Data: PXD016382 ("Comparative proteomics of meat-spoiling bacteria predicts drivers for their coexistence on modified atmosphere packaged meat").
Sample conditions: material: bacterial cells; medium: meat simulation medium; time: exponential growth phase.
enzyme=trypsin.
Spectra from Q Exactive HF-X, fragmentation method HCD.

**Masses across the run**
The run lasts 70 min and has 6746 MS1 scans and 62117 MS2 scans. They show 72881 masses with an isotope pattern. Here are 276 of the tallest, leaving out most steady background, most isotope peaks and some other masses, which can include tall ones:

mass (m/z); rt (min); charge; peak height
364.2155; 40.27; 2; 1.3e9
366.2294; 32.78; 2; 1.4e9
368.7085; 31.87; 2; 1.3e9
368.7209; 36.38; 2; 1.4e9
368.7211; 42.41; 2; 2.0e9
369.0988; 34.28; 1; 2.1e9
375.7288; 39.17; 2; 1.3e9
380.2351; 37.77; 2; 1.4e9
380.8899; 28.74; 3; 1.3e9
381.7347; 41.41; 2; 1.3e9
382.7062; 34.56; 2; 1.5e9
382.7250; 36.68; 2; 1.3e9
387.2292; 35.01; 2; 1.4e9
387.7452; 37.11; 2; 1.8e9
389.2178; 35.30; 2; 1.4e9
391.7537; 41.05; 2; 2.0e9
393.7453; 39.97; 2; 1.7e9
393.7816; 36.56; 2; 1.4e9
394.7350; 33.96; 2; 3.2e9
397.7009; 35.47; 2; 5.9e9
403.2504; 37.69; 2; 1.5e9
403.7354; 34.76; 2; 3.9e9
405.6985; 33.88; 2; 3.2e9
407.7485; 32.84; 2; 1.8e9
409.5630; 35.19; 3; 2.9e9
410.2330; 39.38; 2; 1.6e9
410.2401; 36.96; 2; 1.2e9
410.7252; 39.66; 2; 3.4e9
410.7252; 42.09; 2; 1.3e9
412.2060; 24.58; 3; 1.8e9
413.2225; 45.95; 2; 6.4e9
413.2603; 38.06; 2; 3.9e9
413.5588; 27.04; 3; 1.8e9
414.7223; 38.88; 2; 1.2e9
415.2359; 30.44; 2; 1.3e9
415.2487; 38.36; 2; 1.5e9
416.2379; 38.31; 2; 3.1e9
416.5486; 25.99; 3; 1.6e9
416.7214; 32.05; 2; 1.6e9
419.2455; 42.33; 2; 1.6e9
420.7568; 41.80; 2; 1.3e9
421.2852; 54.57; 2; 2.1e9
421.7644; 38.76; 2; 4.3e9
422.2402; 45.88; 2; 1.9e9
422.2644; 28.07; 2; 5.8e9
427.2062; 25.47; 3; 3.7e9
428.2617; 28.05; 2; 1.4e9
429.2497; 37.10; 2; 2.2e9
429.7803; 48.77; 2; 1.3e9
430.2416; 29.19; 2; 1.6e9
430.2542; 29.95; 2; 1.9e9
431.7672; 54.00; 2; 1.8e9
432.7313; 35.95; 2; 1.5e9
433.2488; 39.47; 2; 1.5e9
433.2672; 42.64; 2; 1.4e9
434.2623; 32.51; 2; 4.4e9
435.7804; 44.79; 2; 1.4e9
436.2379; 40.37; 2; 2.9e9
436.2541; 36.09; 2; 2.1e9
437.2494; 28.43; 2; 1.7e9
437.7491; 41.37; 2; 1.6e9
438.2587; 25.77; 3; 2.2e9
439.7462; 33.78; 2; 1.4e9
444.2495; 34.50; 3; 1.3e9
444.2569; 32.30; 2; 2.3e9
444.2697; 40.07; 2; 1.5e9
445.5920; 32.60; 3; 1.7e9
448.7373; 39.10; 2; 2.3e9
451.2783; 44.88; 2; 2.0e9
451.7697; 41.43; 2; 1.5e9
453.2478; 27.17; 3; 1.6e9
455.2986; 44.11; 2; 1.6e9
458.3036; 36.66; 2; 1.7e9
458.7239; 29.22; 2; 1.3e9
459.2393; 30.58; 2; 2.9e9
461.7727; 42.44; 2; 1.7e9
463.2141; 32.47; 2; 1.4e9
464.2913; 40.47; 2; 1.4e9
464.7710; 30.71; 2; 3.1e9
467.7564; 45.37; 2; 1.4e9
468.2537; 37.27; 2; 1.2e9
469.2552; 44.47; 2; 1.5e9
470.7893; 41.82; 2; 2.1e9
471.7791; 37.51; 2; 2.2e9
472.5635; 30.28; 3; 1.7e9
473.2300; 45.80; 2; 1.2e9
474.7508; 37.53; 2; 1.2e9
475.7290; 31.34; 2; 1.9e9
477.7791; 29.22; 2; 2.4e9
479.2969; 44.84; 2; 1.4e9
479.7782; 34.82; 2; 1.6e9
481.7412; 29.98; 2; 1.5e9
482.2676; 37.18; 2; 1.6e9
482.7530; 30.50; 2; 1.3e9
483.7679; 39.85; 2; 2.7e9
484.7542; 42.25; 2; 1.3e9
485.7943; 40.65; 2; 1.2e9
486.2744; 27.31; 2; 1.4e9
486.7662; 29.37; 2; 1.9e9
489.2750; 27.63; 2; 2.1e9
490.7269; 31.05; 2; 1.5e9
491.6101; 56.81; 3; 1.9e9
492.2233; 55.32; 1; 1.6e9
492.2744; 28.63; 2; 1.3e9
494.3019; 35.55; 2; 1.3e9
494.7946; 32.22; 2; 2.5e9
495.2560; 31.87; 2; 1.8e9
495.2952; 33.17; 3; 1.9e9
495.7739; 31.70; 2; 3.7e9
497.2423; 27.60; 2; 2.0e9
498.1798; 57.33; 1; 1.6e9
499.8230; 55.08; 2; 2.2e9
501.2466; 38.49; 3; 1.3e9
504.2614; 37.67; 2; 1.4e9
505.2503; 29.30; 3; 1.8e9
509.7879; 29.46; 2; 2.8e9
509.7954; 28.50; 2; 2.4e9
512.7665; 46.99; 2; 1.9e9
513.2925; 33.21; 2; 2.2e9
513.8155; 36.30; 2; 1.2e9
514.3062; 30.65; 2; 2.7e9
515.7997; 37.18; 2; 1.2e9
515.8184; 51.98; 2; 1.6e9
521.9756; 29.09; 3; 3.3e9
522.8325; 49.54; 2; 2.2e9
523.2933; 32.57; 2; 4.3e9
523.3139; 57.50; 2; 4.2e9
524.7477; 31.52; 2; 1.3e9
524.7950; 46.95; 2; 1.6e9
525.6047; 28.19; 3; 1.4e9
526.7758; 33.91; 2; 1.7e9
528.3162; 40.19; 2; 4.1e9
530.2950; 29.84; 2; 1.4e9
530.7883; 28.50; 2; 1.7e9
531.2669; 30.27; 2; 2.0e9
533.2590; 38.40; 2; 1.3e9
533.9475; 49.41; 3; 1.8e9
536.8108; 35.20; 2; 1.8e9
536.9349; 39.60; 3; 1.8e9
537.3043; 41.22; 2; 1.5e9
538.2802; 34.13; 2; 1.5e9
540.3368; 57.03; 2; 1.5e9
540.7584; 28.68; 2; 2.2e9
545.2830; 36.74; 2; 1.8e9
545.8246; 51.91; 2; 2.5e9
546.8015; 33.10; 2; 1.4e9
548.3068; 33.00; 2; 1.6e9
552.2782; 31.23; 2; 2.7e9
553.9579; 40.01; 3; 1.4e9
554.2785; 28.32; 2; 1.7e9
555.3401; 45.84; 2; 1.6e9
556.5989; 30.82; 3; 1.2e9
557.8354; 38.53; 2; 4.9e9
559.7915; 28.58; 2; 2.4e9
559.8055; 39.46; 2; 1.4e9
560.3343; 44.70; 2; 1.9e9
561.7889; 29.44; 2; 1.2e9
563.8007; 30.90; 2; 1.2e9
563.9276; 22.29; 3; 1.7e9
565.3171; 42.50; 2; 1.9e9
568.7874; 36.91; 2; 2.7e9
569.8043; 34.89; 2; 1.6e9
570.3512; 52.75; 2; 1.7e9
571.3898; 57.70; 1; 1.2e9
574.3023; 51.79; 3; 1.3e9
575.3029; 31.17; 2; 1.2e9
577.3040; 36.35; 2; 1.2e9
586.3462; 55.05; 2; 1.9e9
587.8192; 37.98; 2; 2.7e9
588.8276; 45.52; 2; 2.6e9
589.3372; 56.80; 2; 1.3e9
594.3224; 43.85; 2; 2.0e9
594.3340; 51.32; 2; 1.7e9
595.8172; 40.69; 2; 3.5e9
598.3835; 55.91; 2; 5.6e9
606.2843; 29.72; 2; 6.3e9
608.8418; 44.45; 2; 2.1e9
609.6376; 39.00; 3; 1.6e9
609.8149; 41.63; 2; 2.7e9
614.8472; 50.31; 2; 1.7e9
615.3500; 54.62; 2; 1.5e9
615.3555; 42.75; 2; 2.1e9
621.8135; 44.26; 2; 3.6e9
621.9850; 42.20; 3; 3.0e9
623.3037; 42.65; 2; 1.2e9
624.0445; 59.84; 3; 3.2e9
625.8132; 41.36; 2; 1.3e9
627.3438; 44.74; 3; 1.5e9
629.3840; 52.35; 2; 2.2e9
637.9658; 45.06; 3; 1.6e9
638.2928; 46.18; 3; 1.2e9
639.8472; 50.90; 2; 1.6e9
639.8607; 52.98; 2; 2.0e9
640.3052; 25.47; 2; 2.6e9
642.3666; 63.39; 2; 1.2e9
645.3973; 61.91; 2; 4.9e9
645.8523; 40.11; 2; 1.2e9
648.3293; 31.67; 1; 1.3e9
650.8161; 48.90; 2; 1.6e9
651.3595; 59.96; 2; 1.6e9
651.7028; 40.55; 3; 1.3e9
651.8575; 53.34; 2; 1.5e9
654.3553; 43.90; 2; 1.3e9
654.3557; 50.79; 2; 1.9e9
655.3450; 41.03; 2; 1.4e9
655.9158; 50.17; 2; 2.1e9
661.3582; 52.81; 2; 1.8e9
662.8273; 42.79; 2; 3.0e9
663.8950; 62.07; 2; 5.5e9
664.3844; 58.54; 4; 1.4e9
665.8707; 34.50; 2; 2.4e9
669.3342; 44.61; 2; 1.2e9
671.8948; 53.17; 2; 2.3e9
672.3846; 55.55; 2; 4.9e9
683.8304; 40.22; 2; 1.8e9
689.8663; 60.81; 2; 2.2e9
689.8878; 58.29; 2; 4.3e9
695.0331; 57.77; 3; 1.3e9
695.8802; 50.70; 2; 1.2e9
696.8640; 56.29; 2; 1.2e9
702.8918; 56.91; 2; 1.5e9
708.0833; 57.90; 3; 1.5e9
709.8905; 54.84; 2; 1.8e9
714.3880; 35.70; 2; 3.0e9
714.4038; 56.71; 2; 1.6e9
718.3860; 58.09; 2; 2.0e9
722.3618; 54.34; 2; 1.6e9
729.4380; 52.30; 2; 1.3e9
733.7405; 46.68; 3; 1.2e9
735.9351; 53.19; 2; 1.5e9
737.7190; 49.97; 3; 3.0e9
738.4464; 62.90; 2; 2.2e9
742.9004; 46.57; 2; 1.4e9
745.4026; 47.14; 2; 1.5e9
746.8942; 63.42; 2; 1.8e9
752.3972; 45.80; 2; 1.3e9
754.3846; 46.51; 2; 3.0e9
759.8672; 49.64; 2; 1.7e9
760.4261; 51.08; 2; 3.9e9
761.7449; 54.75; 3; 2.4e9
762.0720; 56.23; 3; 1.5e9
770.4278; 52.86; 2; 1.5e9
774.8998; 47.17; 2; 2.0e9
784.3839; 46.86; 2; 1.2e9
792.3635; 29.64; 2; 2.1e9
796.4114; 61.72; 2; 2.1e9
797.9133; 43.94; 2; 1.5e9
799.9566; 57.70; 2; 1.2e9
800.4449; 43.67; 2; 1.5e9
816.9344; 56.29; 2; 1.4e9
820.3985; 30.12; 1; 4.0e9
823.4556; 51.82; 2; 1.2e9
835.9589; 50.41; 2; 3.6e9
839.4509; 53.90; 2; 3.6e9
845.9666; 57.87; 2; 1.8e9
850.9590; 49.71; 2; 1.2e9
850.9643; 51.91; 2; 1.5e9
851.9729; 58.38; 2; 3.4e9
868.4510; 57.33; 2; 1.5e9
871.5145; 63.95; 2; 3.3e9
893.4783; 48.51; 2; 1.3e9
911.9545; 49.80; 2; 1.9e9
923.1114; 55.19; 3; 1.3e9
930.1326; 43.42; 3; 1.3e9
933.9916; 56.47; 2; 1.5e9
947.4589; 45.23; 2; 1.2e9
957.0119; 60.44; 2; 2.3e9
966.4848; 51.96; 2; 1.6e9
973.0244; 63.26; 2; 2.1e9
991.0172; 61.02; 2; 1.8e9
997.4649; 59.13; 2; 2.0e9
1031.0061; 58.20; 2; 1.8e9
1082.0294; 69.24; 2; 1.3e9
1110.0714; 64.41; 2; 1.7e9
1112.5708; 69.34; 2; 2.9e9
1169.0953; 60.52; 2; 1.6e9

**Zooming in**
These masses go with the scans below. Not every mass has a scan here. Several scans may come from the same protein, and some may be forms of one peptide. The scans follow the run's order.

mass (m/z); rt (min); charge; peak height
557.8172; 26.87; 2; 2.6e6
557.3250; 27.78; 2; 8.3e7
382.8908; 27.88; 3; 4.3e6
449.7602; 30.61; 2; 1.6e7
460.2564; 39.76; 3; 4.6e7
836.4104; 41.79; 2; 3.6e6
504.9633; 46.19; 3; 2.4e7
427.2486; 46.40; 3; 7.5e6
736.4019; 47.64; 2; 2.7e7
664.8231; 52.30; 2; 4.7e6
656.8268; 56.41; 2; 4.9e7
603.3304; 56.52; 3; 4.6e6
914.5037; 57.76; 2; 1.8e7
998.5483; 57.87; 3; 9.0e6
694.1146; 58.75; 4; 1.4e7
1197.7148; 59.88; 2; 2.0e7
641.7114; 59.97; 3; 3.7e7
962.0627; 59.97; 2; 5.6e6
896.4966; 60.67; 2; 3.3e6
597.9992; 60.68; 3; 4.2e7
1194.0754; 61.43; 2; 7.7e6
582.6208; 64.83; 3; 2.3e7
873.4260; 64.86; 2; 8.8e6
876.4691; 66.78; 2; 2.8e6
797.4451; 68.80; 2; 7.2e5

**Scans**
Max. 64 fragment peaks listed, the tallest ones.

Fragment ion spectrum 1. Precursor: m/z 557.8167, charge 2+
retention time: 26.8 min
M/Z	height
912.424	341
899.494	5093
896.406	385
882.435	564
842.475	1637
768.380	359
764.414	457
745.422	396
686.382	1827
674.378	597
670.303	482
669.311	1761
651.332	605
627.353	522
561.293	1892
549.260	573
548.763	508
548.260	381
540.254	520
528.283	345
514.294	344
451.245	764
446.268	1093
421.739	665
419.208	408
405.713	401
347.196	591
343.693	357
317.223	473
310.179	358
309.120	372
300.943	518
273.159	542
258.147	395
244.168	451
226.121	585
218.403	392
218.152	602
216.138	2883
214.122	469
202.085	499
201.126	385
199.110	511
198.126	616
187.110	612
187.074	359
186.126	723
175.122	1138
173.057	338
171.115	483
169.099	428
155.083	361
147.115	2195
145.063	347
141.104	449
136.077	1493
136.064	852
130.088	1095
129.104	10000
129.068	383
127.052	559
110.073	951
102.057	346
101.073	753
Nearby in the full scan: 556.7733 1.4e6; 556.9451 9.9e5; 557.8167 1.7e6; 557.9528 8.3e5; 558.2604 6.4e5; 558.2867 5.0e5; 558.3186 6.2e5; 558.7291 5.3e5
Interpreted peaks: 147.115: y1 +K; 218.152: y2 +A; 317.223: y3 +V; 446.268: y4 +E; 561.293: y5 +N[Deamidated]; 674.378: y6 +I; 745.422: y7 +A; 842.475: y8 +P; 421.739: y8++; 899.494: y9 +G; 514.294: y10++ +K; 216.138: b2 +SK; 273.159: b3 +G; 129.104: y1-H2O; 130.088: y1-NH3; 201.126: y2-NH3; 198.126: b2-H2O; 199.110: b2-NH3; 226.121: GPA internal; 102.057: imm E
Potential peptides:
1. SKGPAIN[Deamidated]EVAK (0.99)
Source protein: DHH family phosphoesterase (CKN69_12335, A0A7Z8CWL4)

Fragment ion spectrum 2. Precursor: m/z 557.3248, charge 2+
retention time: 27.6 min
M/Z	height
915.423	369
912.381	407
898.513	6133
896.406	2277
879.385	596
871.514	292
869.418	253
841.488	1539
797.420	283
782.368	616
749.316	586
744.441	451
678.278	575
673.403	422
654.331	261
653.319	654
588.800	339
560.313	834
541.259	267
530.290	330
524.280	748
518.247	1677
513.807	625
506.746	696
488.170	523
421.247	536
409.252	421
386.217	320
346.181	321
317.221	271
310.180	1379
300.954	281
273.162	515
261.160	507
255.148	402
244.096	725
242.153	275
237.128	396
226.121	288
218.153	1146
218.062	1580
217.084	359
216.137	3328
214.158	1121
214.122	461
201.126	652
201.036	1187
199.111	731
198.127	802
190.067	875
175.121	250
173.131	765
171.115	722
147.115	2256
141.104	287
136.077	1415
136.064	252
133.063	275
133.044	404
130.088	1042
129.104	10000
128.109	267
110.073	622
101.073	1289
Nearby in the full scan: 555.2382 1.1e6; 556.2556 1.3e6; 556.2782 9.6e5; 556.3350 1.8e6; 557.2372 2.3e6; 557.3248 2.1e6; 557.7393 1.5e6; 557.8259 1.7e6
Against scan 1, this peptide measures about 0.98 Da lighter. The peaks in common include that scan's b2, b3, y1, y2 and y3. Moved by the same mass, divided by the ion's charge: scan 1's y5 to 560.313, y6 to 673.403, y7 to 744.441, y8 to 841.488, y8++ to 421.247.
Interpreted peaks: 147.115: y1 +K; 218.153: y2 +A; 317.221: y3 +V; 560.313: y5 +NE; 673.403: y6 +I; 744.441: y7 +A; 841.488: y8 +P; 421.247: y8++; 898.513: y9 +G; 513.807: y10++ +K; 216.137: b2 +SK; 273.162: b3 +G; 797.420: b8; 129.104: y1-H2O; 130.088: y1-NH3; 201.126: y2-NH3; 198.127: b2-H2O; 199.111: b2-NH3; 255.148: b3-H2O; 226.121: GPA internal
Potential peptides:
1. SKGPAINEVAK (0.99)
Source protein: DHH family phosphoesterase (CKN69_12335, A0A7Z8CWL4)
Another precursor seems to contribute: GC[Carbamidomethyl]NEEDVYK, 2+, precursor 557.24. Ions: 218.062: b2; 310.180: y2; 409.252: y3; 524.280: y4; 653.319: y5; 782.368: y6; 896.406: y7

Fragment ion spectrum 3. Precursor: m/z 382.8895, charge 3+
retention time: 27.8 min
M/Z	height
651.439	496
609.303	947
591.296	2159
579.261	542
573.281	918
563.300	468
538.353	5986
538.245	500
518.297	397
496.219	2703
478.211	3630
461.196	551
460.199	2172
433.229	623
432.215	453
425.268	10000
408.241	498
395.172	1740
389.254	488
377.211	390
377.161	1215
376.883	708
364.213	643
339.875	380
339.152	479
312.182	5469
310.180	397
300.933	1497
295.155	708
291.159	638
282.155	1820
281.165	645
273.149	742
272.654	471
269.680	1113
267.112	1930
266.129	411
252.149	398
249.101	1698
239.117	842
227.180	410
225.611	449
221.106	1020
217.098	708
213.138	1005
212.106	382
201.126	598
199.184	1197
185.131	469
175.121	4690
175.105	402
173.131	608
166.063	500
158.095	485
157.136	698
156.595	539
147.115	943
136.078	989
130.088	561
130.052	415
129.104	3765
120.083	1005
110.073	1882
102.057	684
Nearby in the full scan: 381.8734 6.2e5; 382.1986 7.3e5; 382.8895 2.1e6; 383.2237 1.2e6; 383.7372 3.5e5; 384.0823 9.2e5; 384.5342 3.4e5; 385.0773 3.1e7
Interpreted peaks: 175.121: y1 +R; 312.182: y2 +H; 156.595: y2++; 425.268: y3 +I; 213.138: y3++; 538.353: y4 +I; 269.680: y4++; 651.439: y5 +I; 339.875: y8+++ +HQT; 267.112: b2 +EH; 395.172: b3 +Q; 496.219: b4 +T; 609.303: b5 +I; 158.095: y1-NH3; 295.155: y2-NH3; 408.241: y3-NH3; 249.101: b2-H2O; 377.161: b3-H2O; 478.211: b4-H2O; 591.296: b5-H2O; 102.057: a1; 239.117: a2; 376.883: precursor-H2O+++; 377.211: precursor-NH3+++; 199.184: II-CO internal; 227.180: II internal; 266.129: HQ internal; 110.073: imm H
Potential peptides:
1. EHQTIIIHR (0.99)
Source protein: DHH family phosphoesterase (CKN69_12335, A0A7Z8CWL4)

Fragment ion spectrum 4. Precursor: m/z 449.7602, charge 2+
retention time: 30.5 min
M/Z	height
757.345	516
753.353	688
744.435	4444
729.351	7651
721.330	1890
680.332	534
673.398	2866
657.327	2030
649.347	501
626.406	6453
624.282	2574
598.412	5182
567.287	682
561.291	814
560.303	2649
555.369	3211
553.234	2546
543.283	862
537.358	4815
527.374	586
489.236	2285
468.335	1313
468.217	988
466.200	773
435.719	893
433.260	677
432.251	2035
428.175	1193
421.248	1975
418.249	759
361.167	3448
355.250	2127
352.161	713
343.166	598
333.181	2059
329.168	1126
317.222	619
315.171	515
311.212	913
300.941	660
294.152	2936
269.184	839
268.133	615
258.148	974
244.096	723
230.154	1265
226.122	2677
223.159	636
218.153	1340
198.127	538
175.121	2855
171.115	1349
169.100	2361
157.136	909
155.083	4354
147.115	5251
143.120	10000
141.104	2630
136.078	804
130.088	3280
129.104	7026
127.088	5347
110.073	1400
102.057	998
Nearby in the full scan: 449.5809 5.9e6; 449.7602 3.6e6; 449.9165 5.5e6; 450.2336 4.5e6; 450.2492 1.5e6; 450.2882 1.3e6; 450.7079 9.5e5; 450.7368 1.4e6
Relative to scan 2, the neutral mass is about 215.13 Da lighter. Shared peaks include that scan's y1, y2, y3, y6, y7 and y8++.
Interpreted peaks: 147.115: y1 +K; 218.153: y2 +A; 317.222: y3 +V; 673.398: y6 +INE; 744.435: y7 +A; 421.248: y8++ +P; 155.083: b2 +GP; 226.122: b3 +A; 129.104: y1-H2O; 130.088: y1-NH3; 543.283: y5-NH3; 127.088: a2; 198.127: a3; 343.166: NEV internal; 102.057: imm E
Potential peptides:
1. GPAINEVAK (0.99)
Source protein: DHH family phosphoesterase (CKN69_12335, A0A7Z8CWL4)
Another precursor seems to contribute: RVVISAPASGDM[Oxidation]K, 3+, precursor 449.58. Ions: 294.152: y2; 355.250: b3; 466.200: y4; 468.335: b4; 553.234: y5; 555.369: b5; 626.406: b6; 721.330: y7

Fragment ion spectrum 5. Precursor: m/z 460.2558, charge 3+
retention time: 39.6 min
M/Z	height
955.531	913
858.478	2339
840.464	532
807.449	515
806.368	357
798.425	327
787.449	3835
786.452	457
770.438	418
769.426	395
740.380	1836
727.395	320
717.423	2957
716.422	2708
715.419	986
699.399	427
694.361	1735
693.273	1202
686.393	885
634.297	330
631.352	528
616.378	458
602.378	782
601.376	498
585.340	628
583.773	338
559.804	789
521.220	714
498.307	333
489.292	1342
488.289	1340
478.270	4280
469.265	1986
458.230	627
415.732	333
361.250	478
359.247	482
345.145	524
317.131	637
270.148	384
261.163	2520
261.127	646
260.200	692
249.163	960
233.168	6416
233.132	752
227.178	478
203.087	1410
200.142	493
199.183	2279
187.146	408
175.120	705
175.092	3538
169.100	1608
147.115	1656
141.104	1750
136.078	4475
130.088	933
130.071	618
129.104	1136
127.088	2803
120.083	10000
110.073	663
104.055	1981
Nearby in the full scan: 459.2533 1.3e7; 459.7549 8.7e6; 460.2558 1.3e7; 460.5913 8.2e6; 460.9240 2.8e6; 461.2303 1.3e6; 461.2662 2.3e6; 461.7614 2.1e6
Interpreted peaks: 147.115: y1 +K; 260.200: y2 +L; 361.250: y3 +T; 498.307: y4 +H; 585.340: y5 +S; 686.393: y6 +T; 787.449: y7 +T; 858.478: y8 +A; 955.531: y9 +P; 478.270: y9++; 559.804: y10++ +Y; 261.163: b2 +FL; 129.104: y1-H2O; 130.088: y1-NH3; 769.426: y7-H2O; 840.464: y8-H2O; 469.265: y9-H2O++; 233.168: a2; 141.104: PA-CO internal; 169.100: PA internal; 233.132: YP-CO internal; 261.127: YP internal; 270.148: PAT internal; 458.230: PATTS internal; 110.073: imm H; 120.083: imm F; 136.078: imm Y
Potential peptides:
1. FLYPATTSHTLK (0.99)
Source protein: DHH family phosphoesterase (CKN69_12335, A0A7Z8CWL4)

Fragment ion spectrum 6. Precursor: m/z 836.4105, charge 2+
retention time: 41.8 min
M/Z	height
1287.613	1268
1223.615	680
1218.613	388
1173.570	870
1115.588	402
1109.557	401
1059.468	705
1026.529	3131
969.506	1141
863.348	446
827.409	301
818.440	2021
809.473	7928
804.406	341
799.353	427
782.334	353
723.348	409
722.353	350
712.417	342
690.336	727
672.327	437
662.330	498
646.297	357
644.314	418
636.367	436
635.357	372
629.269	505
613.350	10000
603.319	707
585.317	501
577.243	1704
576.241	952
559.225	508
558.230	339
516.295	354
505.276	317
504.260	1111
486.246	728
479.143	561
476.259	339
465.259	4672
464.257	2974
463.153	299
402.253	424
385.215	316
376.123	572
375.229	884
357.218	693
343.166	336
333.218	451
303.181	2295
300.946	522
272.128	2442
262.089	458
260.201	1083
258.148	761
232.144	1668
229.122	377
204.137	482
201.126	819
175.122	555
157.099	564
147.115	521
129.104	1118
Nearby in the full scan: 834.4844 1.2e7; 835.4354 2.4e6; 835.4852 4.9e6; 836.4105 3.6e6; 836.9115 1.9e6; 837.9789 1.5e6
Interpreted peaks: 175.122: y1 +R; 232.144: y2 +G; 303.181: y3 +A; 402.253: y4 +V; 516.295: y5 +N; 613.350: y6 +P; 712.417: y7 +V; 809.473: y8 +P; 969.506: y9 +C[Carbamidomethyl]; 1026.529: y10 +G; 1173.570: y11 +M[Oxidation]; 1287.613: y12 +N; 644.314: y12++; 157.099: b2 +GV; 272.128: b3 +D; 385.215: b4 +I; 646.297: b6 +NM[Oxidation]; 863.348: b8 +GC[Carbamidomethyl]; 1059.468: b10 +PV; 1223.615: y12-CH4SO; 629.269: b6-NH3; 799.353: b8-CH4SO; 129.104: a2; 357.218: a4; 827.409: precursor-H2O++; 201.126: DI-CO internal; 229.122: DI internal; 262.089: NM[Oxidation] internal; 343.166: DIN internal; 479.143: NM[Oxidation]GC[Carbamidomethyl] internal
Potential peptides:
1. GVDINM[Oxidation]GC[Carbamidomethyl]PVPNVAGR (0.99)
Source protein: tRNA-dihydrouridine synthase (MX635_12340, A0AAW8RCL1)

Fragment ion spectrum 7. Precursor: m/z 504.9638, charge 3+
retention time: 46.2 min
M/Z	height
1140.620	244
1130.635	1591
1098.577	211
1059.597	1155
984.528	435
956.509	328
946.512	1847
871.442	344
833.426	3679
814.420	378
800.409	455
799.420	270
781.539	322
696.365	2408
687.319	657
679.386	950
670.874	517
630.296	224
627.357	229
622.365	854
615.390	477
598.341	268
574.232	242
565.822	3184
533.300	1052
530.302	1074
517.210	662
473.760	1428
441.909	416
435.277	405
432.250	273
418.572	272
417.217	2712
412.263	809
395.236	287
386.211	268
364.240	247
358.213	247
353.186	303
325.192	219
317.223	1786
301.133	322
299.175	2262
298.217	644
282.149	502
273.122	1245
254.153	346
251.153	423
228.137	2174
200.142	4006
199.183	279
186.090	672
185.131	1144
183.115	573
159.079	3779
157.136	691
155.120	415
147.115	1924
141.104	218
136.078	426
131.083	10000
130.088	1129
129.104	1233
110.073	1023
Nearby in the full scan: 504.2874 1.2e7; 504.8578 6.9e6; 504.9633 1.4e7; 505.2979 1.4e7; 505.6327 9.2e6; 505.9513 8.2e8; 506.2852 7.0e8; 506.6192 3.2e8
Interpreted peaks: 147.115: y1 +K; 615.390: y5; 799.420: b8; 130.088: y1-NH3; 627.357: y11-H2O++; 110.073: imm H; 136.078: imm Y
Potential peptides:
1. AVAHLSGYVLQNIK (0.60)
2. another sequence or form (0.40)
Source protein: DHH family phosphoesterase (CKN69_12335, A0A7Z8CWL4), if the peptide is right

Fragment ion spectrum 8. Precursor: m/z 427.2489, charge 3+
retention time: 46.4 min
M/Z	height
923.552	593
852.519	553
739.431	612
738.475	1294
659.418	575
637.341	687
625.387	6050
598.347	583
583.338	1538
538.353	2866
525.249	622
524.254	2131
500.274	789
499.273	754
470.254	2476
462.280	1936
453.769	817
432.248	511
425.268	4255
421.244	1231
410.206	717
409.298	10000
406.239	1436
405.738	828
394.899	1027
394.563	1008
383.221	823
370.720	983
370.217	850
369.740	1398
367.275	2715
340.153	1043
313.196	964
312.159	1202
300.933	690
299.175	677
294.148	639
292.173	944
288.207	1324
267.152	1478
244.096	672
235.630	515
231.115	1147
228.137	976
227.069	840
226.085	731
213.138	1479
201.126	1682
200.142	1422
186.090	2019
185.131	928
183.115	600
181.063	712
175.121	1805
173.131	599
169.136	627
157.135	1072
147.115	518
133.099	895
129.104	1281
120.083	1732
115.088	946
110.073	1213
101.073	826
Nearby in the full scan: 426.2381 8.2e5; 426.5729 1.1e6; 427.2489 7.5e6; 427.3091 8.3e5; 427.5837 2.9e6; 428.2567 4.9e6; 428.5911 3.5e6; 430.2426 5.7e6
Interpreted peaks: 175.121: y1 +R; 288.207: y2 +L; 425.268: y3 +H; 213.138: y3++; 538.353: y4 +I; 625.387: y5 +S; 313.196: y5++; 738.475: y6 +L; 369.740: y6++; 852.519: y7 +N; 923.552: y8 +A; 462.280: y8++; 244.096: b2 +QD; 453.769: y8-NH3++; 226.085: b2-H2O; 227.069: b2-NH3; 340.153: b3-NH3; 410.206: b4-H2O; 524.254: b5-H2O; 637.341: b6-H2O; 101.073: a1; 421.244: precursor-H2O+++; 157.135: IA-CO internal; 173.131: LS-CO internal; 183.115: LS-H2O internal; 185.131: IA internal; 186.090: AN internal; 200.142: NL-CO internal; 201.126: LS internal; 228.137: NL internal; 299.175: IAN internal; 110.073: imm H
Potential peptides:
1. QDIANLSIHLR (0.99)
Source protein: tRNA-dihydrouridine synthase (MX635_12340, A0AAW8RCL1)

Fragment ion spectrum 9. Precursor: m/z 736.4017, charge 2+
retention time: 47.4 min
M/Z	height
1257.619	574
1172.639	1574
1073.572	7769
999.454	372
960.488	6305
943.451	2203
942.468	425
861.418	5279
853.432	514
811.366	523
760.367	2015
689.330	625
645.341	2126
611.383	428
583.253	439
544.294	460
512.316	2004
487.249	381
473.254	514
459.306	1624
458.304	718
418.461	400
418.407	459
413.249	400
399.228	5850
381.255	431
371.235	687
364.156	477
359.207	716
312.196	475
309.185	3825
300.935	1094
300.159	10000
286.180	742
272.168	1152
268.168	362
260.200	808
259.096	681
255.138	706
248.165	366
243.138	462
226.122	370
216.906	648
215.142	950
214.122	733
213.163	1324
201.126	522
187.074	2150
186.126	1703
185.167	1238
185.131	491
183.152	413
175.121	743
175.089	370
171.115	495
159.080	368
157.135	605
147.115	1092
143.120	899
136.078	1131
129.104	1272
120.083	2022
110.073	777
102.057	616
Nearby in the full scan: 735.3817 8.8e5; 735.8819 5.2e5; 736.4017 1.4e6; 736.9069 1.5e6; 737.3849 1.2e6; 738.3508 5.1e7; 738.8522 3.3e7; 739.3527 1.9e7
Interpreted peaks: 175.121: y1 +R; 359.207: y3 +SP; 473.254: y4 +N; 544.294: y5 +A; 645.341: y6 +T; 760.367: y7 +D; 861.418: y8 +T; 960.488: y9 +V; 1073.572: y10 +I; 1172.639: y11 +V; 187.074: b2 +DA; 300.159: b3 +L; 399.228: b4 +V; 512.316: b5 +I; 611.383: b6 +V; 942.468: y9-H2O; 943.451: y9-NH3; 159.080: a2; 272.168: a3; 371.235: a4; 157.135: AL-CO internal; 185.131: AL internal; 185.167: LV-CO internal; 201.126: VT internal; 213.163: LV internal
Potential peptides:
1. DALVIVTDTANSPR (0.99)
Source protein: DHH family phosphoesterase (CKN69_12335, A0A7Z8CWL4)

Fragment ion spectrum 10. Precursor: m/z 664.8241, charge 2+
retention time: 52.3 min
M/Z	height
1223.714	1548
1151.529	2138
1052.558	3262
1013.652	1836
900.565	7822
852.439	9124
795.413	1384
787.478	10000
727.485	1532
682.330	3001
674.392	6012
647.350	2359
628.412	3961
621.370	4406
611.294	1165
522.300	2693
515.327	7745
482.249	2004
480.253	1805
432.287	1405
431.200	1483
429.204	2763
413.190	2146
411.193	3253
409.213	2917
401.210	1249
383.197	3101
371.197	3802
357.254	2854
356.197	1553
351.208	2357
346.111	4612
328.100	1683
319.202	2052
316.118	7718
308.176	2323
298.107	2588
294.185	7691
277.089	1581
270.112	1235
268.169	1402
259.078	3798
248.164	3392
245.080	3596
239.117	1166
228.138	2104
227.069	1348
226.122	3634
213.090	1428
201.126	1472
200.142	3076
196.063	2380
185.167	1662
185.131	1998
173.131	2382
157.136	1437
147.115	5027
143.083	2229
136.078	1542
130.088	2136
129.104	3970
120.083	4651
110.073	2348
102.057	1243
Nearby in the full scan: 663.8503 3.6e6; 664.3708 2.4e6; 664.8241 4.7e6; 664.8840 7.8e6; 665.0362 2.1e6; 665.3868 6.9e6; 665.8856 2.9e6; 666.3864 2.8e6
Interpreted peaks: 147.115: y1 +K; 294.185: y2 +F; 351.208: y3 +G; 482.249: y4 +M; 611.294: y5 +E; 682.330: y6 +A; 795.413: y7 +L; 852.439: y8 +G; 1052.558: y10 +SI; 277.089: b2 +EM[Oxidation]; 129.104: y1-H2O; 130.088: y1-NH3; 213.090: b2-CH4SO; 259.078: b2-H2O; 346.111: b3-H2O; 102.057: a1; 371.197: GLAE internal; 120.083: imm F
Potential peptides:
1. EM[Oxidation]SIGLAEMGFK (0.99)
Source protein: tRNA-dihydrouridine synthase (MX635_12340, A0AAW8RCL1)
Another precursor seems to contribute: EDALLLNQLATK, 2+, precursor 664.89. Ions: 245.080: b2; 248.164: y2; 316.118: b3; 319.202: y3; 429.204: b4; 432.287: y4; 674.392: y6; 787.478: y7; 900.565: y8; 1013.652: y9

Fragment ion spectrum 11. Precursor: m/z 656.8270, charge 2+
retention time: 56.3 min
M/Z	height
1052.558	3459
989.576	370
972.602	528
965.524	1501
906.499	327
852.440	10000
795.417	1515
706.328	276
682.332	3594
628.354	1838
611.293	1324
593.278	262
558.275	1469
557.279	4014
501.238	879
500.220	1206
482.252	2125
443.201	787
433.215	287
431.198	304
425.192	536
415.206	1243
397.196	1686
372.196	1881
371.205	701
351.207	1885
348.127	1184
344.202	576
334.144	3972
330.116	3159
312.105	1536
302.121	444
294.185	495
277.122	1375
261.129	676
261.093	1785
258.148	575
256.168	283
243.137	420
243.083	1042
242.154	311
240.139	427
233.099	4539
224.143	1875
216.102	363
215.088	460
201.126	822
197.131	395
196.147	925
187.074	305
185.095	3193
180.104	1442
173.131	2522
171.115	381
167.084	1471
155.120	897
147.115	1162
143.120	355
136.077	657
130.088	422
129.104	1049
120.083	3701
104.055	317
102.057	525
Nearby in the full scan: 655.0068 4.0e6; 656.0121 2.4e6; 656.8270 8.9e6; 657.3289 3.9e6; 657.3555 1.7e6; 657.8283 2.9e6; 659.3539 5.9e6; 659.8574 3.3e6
Relative to scan 10, this peptide measures about 15.99 Da lighter. Shared peaks include scan 10's y2, y3, y4, y5, y6, y7, y8 and y10. Shifted by that mass: that scan's b2 to 261.093.
Interpreted peaks: 147.115: y1 +K; 294.185: y2 +F; 351.207: y3 +G; 482.252: y4 +M; 611.293: y5 +E; 682.332: y6 +A; 795.417: y7 +L; 852.440: y8 +G; 965.524: y9 +I; 1052.558: y10 +S; 261.093: b2 +EM; 348.127: b3 +S; 129.104: y1-H2O; 130.088: y1-NH3; 593.278: y5-H2O; 243.083: b2-H2O; 330.116: b3-H2O; 443.201: b4-H2O; 500.220: b5-H2O; 102.057: a1; 233.099: a2; 143.120: IG-CO internal; 171.115: IG internal; 173.131: SI-CO internal; 201.126: SI internal; 240.139: SIG-H2O internal; 242.154: GLA internal; 258.148: SIG internal; 104.055: imm M; 120.083: imm F
Potential peptides:
1. EMSIGLAEMGFK (0.99)
Source protein: tRNA-dihydrouridine synthase (MX635_12340, A0AAW8RCL1)

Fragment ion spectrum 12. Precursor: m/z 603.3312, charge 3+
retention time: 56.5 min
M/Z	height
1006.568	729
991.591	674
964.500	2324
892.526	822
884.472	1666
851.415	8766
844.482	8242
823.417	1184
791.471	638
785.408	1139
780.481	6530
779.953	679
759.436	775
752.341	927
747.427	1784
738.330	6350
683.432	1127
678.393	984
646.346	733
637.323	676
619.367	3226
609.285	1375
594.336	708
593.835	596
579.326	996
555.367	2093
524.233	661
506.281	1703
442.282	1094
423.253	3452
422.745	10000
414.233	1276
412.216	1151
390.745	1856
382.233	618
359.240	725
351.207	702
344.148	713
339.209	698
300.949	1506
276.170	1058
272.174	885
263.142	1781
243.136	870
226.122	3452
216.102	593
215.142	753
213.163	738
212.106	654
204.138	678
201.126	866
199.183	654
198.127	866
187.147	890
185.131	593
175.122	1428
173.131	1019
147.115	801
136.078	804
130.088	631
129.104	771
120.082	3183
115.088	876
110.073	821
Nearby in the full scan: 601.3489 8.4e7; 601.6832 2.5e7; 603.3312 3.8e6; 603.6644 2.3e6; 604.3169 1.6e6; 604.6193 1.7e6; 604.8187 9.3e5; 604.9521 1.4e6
Interpreted peaks: 175.122: y1 +R; 506.281: y4 +M[Oxidation]AI; 619.367: y5 +I; 747.427: y6 +Q; 844.482: y7 +P; 422.745: y7++; 212.106: b4++; 609.285: b5 +W; 738.330: b6 +E; 851.415: b7 +I; 964.500: b8 +I; 442.282: y4-CH4SO; 555.367: y5-CH4SO; 683.432: y6-CH4SO; 780.481: y7-CH4SO; 390.745: y7-CH4SO++; 414.233: y7-NH3++; 823.417: a7; 185.131: AI internal; 198.127: PQ-CO internal; 215.142: EI-CO internal; 226.122: PQ internal; 243.136: EI internal; 339.209: IPQ internal; 524.233: AHWE internal; 110.073: imm H
Potential peptides:
1. VDAHWEIIPQIM[Oxidation]AIR (0.99)
Source protein: tRNA-dihydrouridine synthase (MX635_12340, A0AAW8RCL1)

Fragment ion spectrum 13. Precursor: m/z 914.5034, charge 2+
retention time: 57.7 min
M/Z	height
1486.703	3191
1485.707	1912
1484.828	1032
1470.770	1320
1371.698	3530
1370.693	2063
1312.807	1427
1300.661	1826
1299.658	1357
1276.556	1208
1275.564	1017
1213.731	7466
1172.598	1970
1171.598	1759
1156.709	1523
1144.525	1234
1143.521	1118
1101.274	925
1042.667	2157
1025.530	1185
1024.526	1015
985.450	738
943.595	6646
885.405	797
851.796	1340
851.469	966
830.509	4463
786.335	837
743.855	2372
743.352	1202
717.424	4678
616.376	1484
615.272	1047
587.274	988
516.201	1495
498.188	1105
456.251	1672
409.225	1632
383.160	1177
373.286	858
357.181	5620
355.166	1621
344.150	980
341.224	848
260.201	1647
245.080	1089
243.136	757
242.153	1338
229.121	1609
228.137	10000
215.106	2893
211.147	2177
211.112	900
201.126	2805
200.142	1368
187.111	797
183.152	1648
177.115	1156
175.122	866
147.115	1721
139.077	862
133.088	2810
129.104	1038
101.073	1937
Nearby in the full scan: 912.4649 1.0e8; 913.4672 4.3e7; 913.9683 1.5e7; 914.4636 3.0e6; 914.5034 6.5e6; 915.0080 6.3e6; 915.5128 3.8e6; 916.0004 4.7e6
Interpreted peaks: 147.115: y1 +K; 260.201: y2 +L; 373.286: y3 +I; 616.376: y5 +NE; 717.424: y6 +T; 830.509: y7 +L; 943.595: y8 +L; 1042.667: y9 +V; 1156.709: y10 +N; 1213.731: y11 +G; 1312.807: y12 +V; 215.106: b2 +VD; 344.150: b3 +E; 516.201: b5 +N[Deamidated]G; 615.272: b6 +V; 786.335: b8 +GN; 885.405: b9 +V; 129.104: y1-H2O; 498.188: b5-H2O; 187.111: a2; 587.274: a6; 357.181: NEI internal
Potential peptides:
1. VDEN[Deamidated]GVGNVLLTNEILK (0.98)
Source protein: DHH family phosphoesterase (CKN69_12335, A0A7Z8CWL4)

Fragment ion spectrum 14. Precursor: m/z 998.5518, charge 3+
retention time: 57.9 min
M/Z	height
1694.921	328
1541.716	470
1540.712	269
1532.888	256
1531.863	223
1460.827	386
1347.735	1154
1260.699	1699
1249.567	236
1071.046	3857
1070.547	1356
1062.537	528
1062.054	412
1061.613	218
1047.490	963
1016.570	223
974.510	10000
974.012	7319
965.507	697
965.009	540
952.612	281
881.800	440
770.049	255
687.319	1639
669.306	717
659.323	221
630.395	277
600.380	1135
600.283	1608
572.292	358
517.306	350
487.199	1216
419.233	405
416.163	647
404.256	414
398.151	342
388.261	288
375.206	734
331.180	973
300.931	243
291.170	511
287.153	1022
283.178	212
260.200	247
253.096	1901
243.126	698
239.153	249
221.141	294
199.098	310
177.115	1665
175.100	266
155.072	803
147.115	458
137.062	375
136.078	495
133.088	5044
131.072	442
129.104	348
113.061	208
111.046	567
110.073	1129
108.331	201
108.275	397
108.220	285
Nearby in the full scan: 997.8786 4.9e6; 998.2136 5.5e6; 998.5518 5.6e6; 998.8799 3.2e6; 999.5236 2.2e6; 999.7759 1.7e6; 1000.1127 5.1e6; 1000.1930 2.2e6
Interpreted peaks: -
Potential peptides: no peptide assigned

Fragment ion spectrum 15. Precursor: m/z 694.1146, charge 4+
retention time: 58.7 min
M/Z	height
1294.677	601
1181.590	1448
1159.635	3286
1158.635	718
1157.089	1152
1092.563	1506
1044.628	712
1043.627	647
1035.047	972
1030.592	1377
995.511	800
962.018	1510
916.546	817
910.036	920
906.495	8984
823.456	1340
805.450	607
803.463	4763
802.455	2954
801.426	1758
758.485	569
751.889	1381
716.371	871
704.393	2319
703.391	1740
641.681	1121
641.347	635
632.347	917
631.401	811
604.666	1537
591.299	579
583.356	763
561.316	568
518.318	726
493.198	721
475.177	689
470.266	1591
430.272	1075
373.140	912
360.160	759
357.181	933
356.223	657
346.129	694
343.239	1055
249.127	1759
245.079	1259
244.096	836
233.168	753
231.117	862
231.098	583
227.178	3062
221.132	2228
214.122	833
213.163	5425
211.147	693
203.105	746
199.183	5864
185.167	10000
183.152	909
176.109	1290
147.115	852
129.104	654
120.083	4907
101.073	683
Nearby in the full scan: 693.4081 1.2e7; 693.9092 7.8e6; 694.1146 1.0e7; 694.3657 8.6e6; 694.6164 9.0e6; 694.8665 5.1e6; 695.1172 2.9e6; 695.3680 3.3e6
Interpreted peaks: 823.456: y6; 995.511: y8 +GD; 1181.590: y9 +W; 591.299: y9++; 1294.677: y10 +I; 716.371: y11++ +H; 751.889: y12++ +A; 801.426: y13++ +V; 906.495: y15++ +PI; 604.666: y15+++; 1035.047: y17++ +EQ; 1092.563: y18++ +D; 1157.089: y19++ +E; 213.163: b2 +LV; 805.450: y6-H2O; 962.018: y16-NH3++; 185.167: a2; 183.152: PI-CO internal; 211.147: PI internal; 221.132: FT-CO internal; 231.117: FT-H2O internal; 245.079: ED internal; 249.127: FT internal; 346.129: TED internal; 373.140: DEQ internal; 475.177: TEDE internal; 493.198: FTED internal; 518.318: PIVAH internal; 631.401: PIVAHI internal; 101.073: imm Q; 120.083: imm F
Potential peptides:
1. LVFTEDEQPIVAHIWGDKPEFFR (0.99)
Source protein: tRNA-dihydrouridine synthase (MX635_12340, A0AAW8RCL1)
Another precursor seems to contribute: LIENIVAAMSPVK, 2+, precursor 692.91. Ions: 147.115: y1; 227.178: b2; 343.239: y3; 356.223: b3; 430.272: y4; 470.266: b4; 561.316: y5; 583.356: b5; 703.391: y7; 802.455: y8; 1158.635: y11

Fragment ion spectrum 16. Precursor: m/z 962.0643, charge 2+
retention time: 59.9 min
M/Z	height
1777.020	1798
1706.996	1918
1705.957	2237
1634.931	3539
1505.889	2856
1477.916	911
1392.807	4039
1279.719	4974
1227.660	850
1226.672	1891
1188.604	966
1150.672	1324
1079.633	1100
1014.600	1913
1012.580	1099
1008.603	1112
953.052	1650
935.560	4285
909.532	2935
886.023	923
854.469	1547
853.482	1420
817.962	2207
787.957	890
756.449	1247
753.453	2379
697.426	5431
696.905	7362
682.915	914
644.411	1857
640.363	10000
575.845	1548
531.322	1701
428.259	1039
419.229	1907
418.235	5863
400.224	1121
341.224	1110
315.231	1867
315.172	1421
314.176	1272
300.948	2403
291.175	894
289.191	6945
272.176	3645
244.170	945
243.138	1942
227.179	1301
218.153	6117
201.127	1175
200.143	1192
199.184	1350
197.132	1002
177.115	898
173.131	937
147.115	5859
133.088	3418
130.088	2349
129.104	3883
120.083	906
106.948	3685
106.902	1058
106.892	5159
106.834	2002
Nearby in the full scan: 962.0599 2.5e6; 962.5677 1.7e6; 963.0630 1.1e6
Interpreted peaks: 147.115: y1 +K; 218.153: y2 +A; 289.191: y3 +A; 418.235: y4 +E; 531.322: y5 +I; 644.411: y6 +L; 1014.600: y10; 1226.672: y12 +PD; 315.172: b4; 428.259: b5 +I; 909.532: b9; 1008.603: b10 +V; 1079.633: b11 +A; 1150.672: b12 +A; 575.845: b12++; 1279.719: b13 +E; 640.363: b13++; 1392.807: b14 +L; 696.905: b14++; 1505.889: b15 +I; 753.453: b15++; 1634.931: b16 +E; 817.962: b16++; 1705.957: b17 +A; 853.482: b17++; 1777.020: b18 +A; 129.104: y1-H2O; 130.088: y1-NH3; 200.143: y2-H2O; 201.127: y2-NH3; 400.224: y4-H2O; 953.052: precursor-H2O++; 199.184: LI-CO internal; 227.179: LI internal; 243.138: EL internal; 314.176: AEL internal
Potential peptides:
1. GSGLILRPDVAAELIEAAK (0.99)
Source protein: tRNA-dihydrouridine synthase (MX635_12340, A0AAW8RCL1)

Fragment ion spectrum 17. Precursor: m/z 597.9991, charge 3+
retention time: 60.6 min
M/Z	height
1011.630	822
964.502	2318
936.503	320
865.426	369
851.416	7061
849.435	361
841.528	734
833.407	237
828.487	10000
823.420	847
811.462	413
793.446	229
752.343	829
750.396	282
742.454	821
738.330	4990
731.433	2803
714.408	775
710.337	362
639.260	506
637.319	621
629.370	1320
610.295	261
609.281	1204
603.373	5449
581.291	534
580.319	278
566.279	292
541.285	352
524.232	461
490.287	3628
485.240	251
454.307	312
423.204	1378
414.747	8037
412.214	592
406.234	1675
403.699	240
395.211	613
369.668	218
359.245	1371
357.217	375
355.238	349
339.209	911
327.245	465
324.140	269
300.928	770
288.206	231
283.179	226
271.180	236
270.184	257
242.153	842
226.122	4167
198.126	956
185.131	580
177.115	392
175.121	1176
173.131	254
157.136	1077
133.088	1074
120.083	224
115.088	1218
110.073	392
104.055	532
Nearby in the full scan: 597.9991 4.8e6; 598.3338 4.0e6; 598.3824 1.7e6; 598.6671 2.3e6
Against scan 12, the neutral mass is about 16.00 Da lighter. Recurring here: scan 12's b5, b6, b7, b8 and y1. Shifted by that mass, divided by the ion's charge: scan 12's y4 to 490.287, y5 to 603.373, y6 to 731.433, y7 to 828.487, y7++ to 414.747.
Interpreted peaks: 175.121: y1 +R; 288.206: y2 +I; 359.245: y3 +A; 490.287: y4 +M; 603.373: y5 +I; 731.433: y6 +Q; 828.487: y7 +P; 414.747: y7++; 423.204: b4; 609.281: b5 +W; 738.330: b6 +E; 369.668: b6++; 851.416: b7 +I; 964.502: b8 +I; 271.180: y2-NH3; 714.408: y6-NH3; 811.462: y7-NH3; 406.234: y7-NH3++; 833.407: b7-H2O; 395.211: a4; 581.291: a5; 710.337: a6; 823.420: a7; 936.503: a8; 157.136: AI-CO internal; 185.131: AI internal; 198.126: PQ-CO internal; 226.122: PQ internal; 242.153: QI internal; 339.209: IPQ internal; 524.232: AHWE internal; 541.285: PQIMA internal; 566.279: HWEI internal; 104.055: imm M; 110.073: imm H
Potential peptides:
1. VDAHWEIIPQIMAIR (0.99)
Source protein: tRNA-dihydrouridine synthase (MX635_12340, A0AAW8RCL1)

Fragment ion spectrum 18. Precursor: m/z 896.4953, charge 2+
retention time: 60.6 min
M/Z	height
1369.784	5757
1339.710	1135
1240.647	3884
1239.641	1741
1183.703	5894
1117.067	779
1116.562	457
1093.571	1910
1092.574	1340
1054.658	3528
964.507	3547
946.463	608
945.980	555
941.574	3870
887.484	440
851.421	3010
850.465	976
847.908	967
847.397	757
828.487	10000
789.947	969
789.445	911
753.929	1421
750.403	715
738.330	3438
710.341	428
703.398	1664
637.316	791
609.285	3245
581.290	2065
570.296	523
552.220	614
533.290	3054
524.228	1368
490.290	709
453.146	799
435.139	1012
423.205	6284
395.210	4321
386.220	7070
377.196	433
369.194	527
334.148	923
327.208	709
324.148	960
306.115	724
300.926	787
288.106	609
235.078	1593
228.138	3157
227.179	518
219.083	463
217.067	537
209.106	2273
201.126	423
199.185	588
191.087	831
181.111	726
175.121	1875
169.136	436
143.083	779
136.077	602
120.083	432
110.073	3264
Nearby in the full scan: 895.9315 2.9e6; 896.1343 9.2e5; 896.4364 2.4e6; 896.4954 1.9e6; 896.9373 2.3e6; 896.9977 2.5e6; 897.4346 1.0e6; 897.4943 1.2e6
Same neutral mass as scan 17, in a different charge state and at about the same time. The peaks in common include that scan's b4, b5, b6, b7, b8, y1, y4 and y7.
Interpreted peaks: 175.121: y1 +R; 490.290: y4 +MAI; 828.487: y7 +PQI; 941.574: y8 +I; 1054.658: y9 +I; 1183.703: y10 +E; 1369.784: y11 +W; 753.929: y12++ +H; 789.445: y13++ +A; 423.205: b4; 609.285: b5 +W; 738.330: b6 +E; 851.421: b7 +I; 964.507: b8 +I; 395.210: a4; 581.290: a5; 710.341: a6; 887.484: precursor-H2O++; 181.111: AH-CO internal; 199.185: II-CO internal; 209.106: AH internal; 227.179: II internal; 324.148: HW internal; 110.073: imm H; 789.947: y13++ M+1
Potential peptides:
1. VDAHWEIIPQIMAIR (0.99)
Source protein: tRNA-dihydrouridine synthase (MX635_12340, A0AAW8RCL1)
Another precursor seems to contribute: SM[Oxidation]SMVFQNFGLFPNR, 2+, precursor 895.93. Ions: 235.078: b2; 386.220: y3; 533.290: y4; 552.220: b5; 703.398: y6; 850.465: y7; 1092.574: y9; 1239.641: y10

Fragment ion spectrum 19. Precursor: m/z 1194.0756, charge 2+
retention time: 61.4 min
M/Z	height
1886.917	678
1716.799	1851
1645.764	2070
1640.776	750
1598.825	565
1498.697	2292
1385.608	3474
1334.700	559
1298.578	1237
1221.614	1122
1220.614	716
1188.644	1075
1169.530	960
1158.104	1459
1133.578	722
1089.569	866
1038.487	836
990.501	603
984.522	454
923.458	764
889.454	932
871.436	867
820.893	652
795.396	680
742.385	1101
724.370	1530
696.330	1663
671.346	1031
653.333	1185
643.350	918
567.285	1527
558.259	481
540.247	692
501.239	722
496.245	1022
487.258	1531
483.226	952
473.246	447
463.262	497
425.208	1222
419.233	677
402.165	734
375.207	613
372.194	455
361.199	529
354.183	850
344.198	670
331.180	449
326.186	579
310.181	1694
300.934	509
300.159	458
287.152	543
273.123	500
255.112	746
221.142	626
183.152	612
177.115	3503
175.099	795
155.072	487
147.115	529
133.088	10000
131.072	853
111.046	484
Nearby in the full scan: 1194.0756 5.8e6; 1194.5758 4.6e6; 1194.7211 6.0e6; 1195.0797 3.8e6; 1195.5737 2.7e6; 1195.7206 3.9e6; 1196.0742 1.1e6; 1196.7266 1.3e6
Interpreted peaks: 147.115: y1 +K; 310.181: y2 +Y; 425.208: y3 +D; 496.245: y4 +A; 567.285: y5 +A; 696.330: y6 +E; 795.396: y7 +V; 923.458: y8 +Q; 1038.487: y9 +D; 1169.530: y10 +M; 1298.578: y11 +E; 1385.608: y12 +S; 1498.697: y13 +L; 1645.764: y14 +F; 1716.799: y15 +A; 1886.917: y17 +GL; 273.123: b4; 372.194: b5 +V; 501.239: b6 +E; 558.259: b7 +G; 671.346: b8 +L; 742.385: b9 +A; 889.454: b10 +F; 1089.569: b12 +LS; 255.112: b4-H2O; 354.183: b5-H2O; 483.226: b6-H2O; 540.247: b7-H2O; 653.333: b8-H2O; 724.370: b9-H2O; 871.436: b10-H2O; 984.522: b11-H2O; 344.198: a5; 643.350: a8; 300.159: EGL internal; 419.233: AFLS internal
Potential peptides:
1. AGGSVEGLAFLSEMDQVEAADYK (0.99)
Source protein: DHH family phosphoesterase (CKN69_12335, A0A7Z8CWL4)

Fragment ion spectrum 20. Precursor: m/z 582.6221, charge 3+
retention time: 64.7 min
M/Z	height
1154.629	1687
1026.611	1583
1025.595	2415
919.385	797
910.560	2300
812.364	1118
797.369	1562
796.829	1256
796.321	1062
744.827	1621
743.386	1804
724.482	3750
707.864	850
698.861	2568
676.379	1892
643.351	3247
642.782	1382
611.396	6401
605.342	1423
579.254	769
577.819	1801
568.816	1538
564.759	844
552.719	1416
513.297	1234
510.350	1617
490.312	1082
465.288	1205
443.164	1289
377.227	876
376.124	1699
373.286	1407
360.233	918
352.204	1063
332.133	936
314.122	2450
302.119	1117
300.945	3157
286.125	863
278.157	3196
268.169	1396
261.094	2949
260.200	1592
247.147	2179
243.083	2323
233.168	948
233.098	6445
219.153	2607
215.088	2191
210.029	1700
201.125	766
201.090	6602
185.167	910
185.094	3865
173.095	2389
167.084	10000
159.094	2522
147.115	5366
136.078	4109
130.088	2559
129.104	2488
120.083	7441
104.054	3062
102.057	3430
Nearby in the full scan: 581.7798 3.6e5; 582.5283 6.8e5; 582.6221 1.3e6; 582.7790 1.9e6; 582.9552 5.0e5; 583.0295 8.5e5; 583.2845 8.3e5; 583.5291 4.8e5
Interpreted peaks: 147.115: y1 +K; 260.200: y2 +L; 373.286: y3 +L; 510.350: y4 +H; 611.396: y5 +T; 724.482: y6 +I; 910.560: y7 +W; 1025.595: y8 +D; 513.297: y8++; 1154.629: y9 +E; 577.819: y9++; 643.351: y10++ +M; 707.864: y11++ +E; 743.386: y12++ +A; 261.094: b2 +EM; 332.133: b3 +A; 129.104: y1-H2O; 130.088: y1-NH3; 568.816: y9-H2O++; 698.861: y11-H2O++; 243.083: b2-H2O; 314.122: b3-H2O; 443.164: b4-H2O; 102.057: a1; 233.098: a2; 173.095: AE-CO internal; 201.090: AE internal; 302.119: DW internal; 352.204: ITH internal; 376.124: MED internal; 465.288: ITHL internal; 104.054: imm M; 159.094: imm W
Potential peptides:
1. EMAEMEDWITHLLK (0.99)
Source protein: tRNA-dihydrouridine synthase (MX635_12340, A0AAW8RCL1)

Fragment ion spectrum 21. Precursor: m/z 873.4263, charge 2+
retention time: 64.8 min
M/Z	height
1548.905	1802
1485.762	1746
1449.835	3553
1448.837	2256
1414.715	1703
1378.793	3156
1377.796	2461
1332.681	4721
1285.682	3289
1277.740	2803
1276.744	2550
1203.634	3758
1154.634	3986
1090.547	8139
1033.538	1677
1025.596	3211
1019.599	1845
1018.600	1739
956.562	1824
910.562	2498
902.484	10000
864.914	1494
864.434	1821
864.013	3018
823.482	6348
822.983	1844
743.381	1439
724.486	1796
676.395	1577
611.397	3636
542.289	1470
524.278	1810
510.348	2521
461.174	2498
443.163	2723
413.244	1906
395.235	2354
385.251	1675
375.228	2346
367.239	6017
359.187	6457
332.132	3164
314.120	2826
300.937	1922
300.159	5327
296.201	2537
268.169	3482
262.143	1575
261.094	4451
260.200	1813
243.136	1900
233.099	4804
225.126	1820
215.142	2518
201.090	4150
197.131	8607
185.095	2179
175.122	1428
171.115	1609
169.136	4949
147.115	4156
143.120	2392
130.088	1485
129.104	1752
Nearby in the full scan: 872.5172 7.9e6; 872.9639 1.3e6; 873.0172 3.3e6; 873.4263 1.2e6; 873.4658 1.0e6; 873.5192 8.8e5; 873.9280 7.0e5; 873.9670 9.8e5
Same neutral mass as scan 20, at another charge and at about the same time. The peaks in common include scan 20's y2, y4, y5, y6, y7, y8, y9 and y12++.
Interpreted peaks: 147.115: y1 +K; 260.200: y2 +L; 510.348: y4 +HL; 611.397: y5 +T; 724.486: y6 +I; 910.562: y7 +W; 1025.596: y8 +D; 1154.634: y9 +E; 1285.682: y10 +M; 1414.715: y11 +E; 1485.762: y12 +A; 743.381: y12++; 261.094: b2 +EM; 332.132: b3 +A; 461.174: b4 +E; 129.104: y1-H2O; 130.088: y1-NH3; 314.120: b3-H2O; 443.163: b4-H2O; 233.099: a2; 864.434: precursor-H2O++; 864.914: precursor-NH3++
Potential peptides:
1. EMAEMEDWITHLLK (0.99)
Source protein: tRNA-dihydrouridine synthase (MX635_12340, A0AAW8RCL1)

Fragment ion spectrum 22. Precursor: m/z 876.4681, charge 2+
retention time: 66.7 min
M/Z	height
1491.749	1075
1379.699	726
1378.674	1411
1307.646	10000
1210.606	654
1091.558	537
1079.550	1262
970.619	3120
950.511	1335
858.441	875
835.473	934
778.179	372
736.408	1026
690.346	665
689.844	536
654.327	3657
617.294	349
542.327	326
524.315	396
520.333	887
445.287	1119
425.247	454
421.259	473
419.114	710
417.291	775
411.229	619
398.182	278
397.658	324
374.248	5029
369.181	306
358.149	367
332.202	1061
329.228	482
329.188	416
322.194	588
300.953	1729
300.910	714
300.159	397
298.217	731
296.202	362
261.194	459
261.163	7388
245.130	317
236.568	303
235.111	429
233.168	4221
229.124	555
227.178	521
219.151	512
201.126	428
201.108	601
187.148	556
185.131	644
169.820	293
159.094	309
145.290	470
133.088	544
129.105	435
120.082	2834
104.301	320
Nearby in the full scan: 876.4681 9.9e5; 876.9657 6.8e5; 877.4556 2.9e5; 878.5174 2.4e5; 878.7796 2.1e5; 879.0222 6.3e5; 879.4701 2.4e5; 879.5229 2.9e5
Interpreted peaks: 322.194: y2 +FR; 421.259: y3 +V; 520.333: y4 +V; 736.408: y6 +TD; 835.473: y7 +V; 950.511: y8 +D; 1079.550: y9 +E; 1210.606: y10 +M; 1307.646: y11 +P; 654.327: y11++; 1378.674: y12 +A; 689.844: y12++; 1491.749: y13 +L; 261.163: b2 +FI; 374.248: b3 +L; 445.287: b4 +A; 233.168: a2; 417.291: a4; 185.131: LA internal; 201.126: VT internal; 227.178: IL internal; 298.217: ILA internal; 358.149: PME internal; 120.082: imm F; 690.346: y12++ M+1
Potential peptides:
1. FILAPMEDVTDVVFR (0.99)
Source protein: tRNA-dihydrouridine synthase (MX635_12340, A0AAW8RCL1)

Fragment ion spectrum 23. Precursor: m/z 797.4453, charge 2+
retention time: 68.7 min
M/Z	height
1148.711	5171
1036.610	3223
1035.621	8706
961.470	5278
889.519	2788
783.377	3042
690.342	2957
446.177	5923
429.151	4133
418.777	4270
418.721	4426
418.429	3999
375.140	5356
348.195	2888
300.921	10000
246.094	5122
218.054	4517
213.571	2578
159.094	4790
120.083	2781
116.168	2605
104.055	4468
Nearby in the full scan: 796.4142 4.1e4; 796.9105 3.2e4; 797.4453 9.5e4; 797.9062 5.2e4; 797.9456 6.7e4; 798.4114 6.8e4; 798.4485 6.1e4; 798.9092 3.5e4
Interpreted peaks: 1035.621: y9; 1148.711: y10 +I; 246.094: b2 +MN; 375.140: b3 +E; 446.177: b4 +A; 429.151: b4-NH3; 104.055: imm M; 120.083: imm F
Potential peptides:
1. MNEAIFTEILTAIK (0.90)
Source protein: DHH family phosphoesterase (CKN69_12335, A0A7Z8CWL4)

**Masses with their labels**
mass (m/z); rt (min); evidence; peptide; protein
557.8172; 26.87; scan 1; SKGPAIN[Deamidated]EVAK; DHH family phosphoesterase (A0A7Z8CWL4)
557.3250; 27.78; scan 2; SKGPAINEVAK; DHH family phosphoesterase (A0A7Z8CWL4)
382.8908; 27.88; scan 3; EHQTIIIHR; DHH family phosphoesterase (A0A7Z8CWL4)
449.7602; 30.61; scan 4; GPAINEVAK; DHH family phosphoesterase (A0A7Z8CWL4)
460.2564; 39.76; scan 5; FLYPATTSHTLK; DHH family phosphoesterase (A0A7Z8CWL4)
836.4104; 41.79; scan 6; GVDINM[Oxidation]GC[Carbamidomethyl]PVPNVAGR; tRNA-dihydrouridine synthase (A0AAW8RCL1)
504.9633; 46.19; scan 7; AVAHLSGYVLQNIK (uncertain); DHH family phosphoesterase (A0A7Z8CWL4), if the peptide is right
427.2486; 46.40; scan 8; QDIANLSIHLR; tRNA-dihydrouridine synthase (A0AAW8RCL1)
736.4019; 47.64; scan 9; DALVIVTDTANSPR; DHH family phosphoesterase (A0A7Z8CWL4)
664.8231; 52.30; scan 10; EM[Oxidation]SIGLAEMGFK; tRNA-dihydrouridine synthase (A0AAW8RCL1)
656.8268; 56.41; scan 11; EMSIGLAEMGFK; tRNA-dihydrouridine synthase (A0AAW8RCL1)
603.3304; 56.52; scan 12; VDAHWEIIPQIM[Oxidation]AIR; tRNA-dihydrouridine synthase (A0AAW8RCL1)
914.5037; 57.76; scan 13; VDEN[Deamidated]GVGNVLLTNEILK; DHH family phosphoesterase (A0A7Z8CWL4)
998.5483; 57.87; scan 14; unassigned; -
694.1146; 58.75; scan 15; LVFTEDEQPIVAHIWGDKPEFFR; tRNA-dihydrouridine synthase (A0AAW8RCL1)
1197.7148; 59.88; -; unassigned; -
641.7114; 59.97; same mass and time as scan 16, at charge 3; GSGLILRPDVAAELIEAAK; tRNA-dihydrouridine synthase (A0AAW8RCL1)
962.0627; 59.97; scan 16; GSGLILRPDVAAELIEAAK; tRNA-dihydrouridine synthase (A0AAW8RCL1)
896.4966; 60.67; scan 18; VDAHWEIIPQIMAIR; tRNA-dihydrouridine synthase (A0AAW8RCL1)
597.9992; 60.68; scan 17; VDAHWEIIPQIMAIR; tRNA-dihydrouridine synthase (A0AAW8RCL1)
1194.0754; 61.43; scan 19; AGGSVEGLAFLSEMDQVEAADYK; DHH family phosphoesterase (A0A7Z8CWL4)
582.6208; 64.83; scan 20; EMAEMEDWITHLLK; tRNA-dihydrouridine synthase (A0AAW8RCL1)
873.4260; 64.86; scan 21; EMAEMEDWITHLLK; tRNA-dihydrouridine synthase (A0AAW8RCL1)
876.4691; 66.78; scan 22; FILAPMEDVTDVVFR; tRNA-dihydrouridine synthase (A0AAW8RCL1)
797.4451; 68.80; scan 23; MNEAIFTEILTAIK; DHH family phosphoesterase (A0A7Z8CWL4)

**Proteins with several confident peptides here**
- Scans 1, 2, 3, 4, 5, 9, 13, 19 and 23: 8 peptides of DHH family phosphoesterase (CKN69_12335, A0A7Z8CWL4). These scans cover residues 1-23, 54-90, 163-174, 213-229 and 271-281 of its 318 residues. Scan 7 may belong here too.
- Scans 6, 8, 10, 11, 12, 15, 16, 17, 18, 20, 21 and 22: 8 peptides of tRNA-dihydrouridine synthase (MX635_12340, A0AAW8RCL1). These scans cover residues 14-28, 63-113, 116-134, 150-174 and 182-196 of its 323 residues.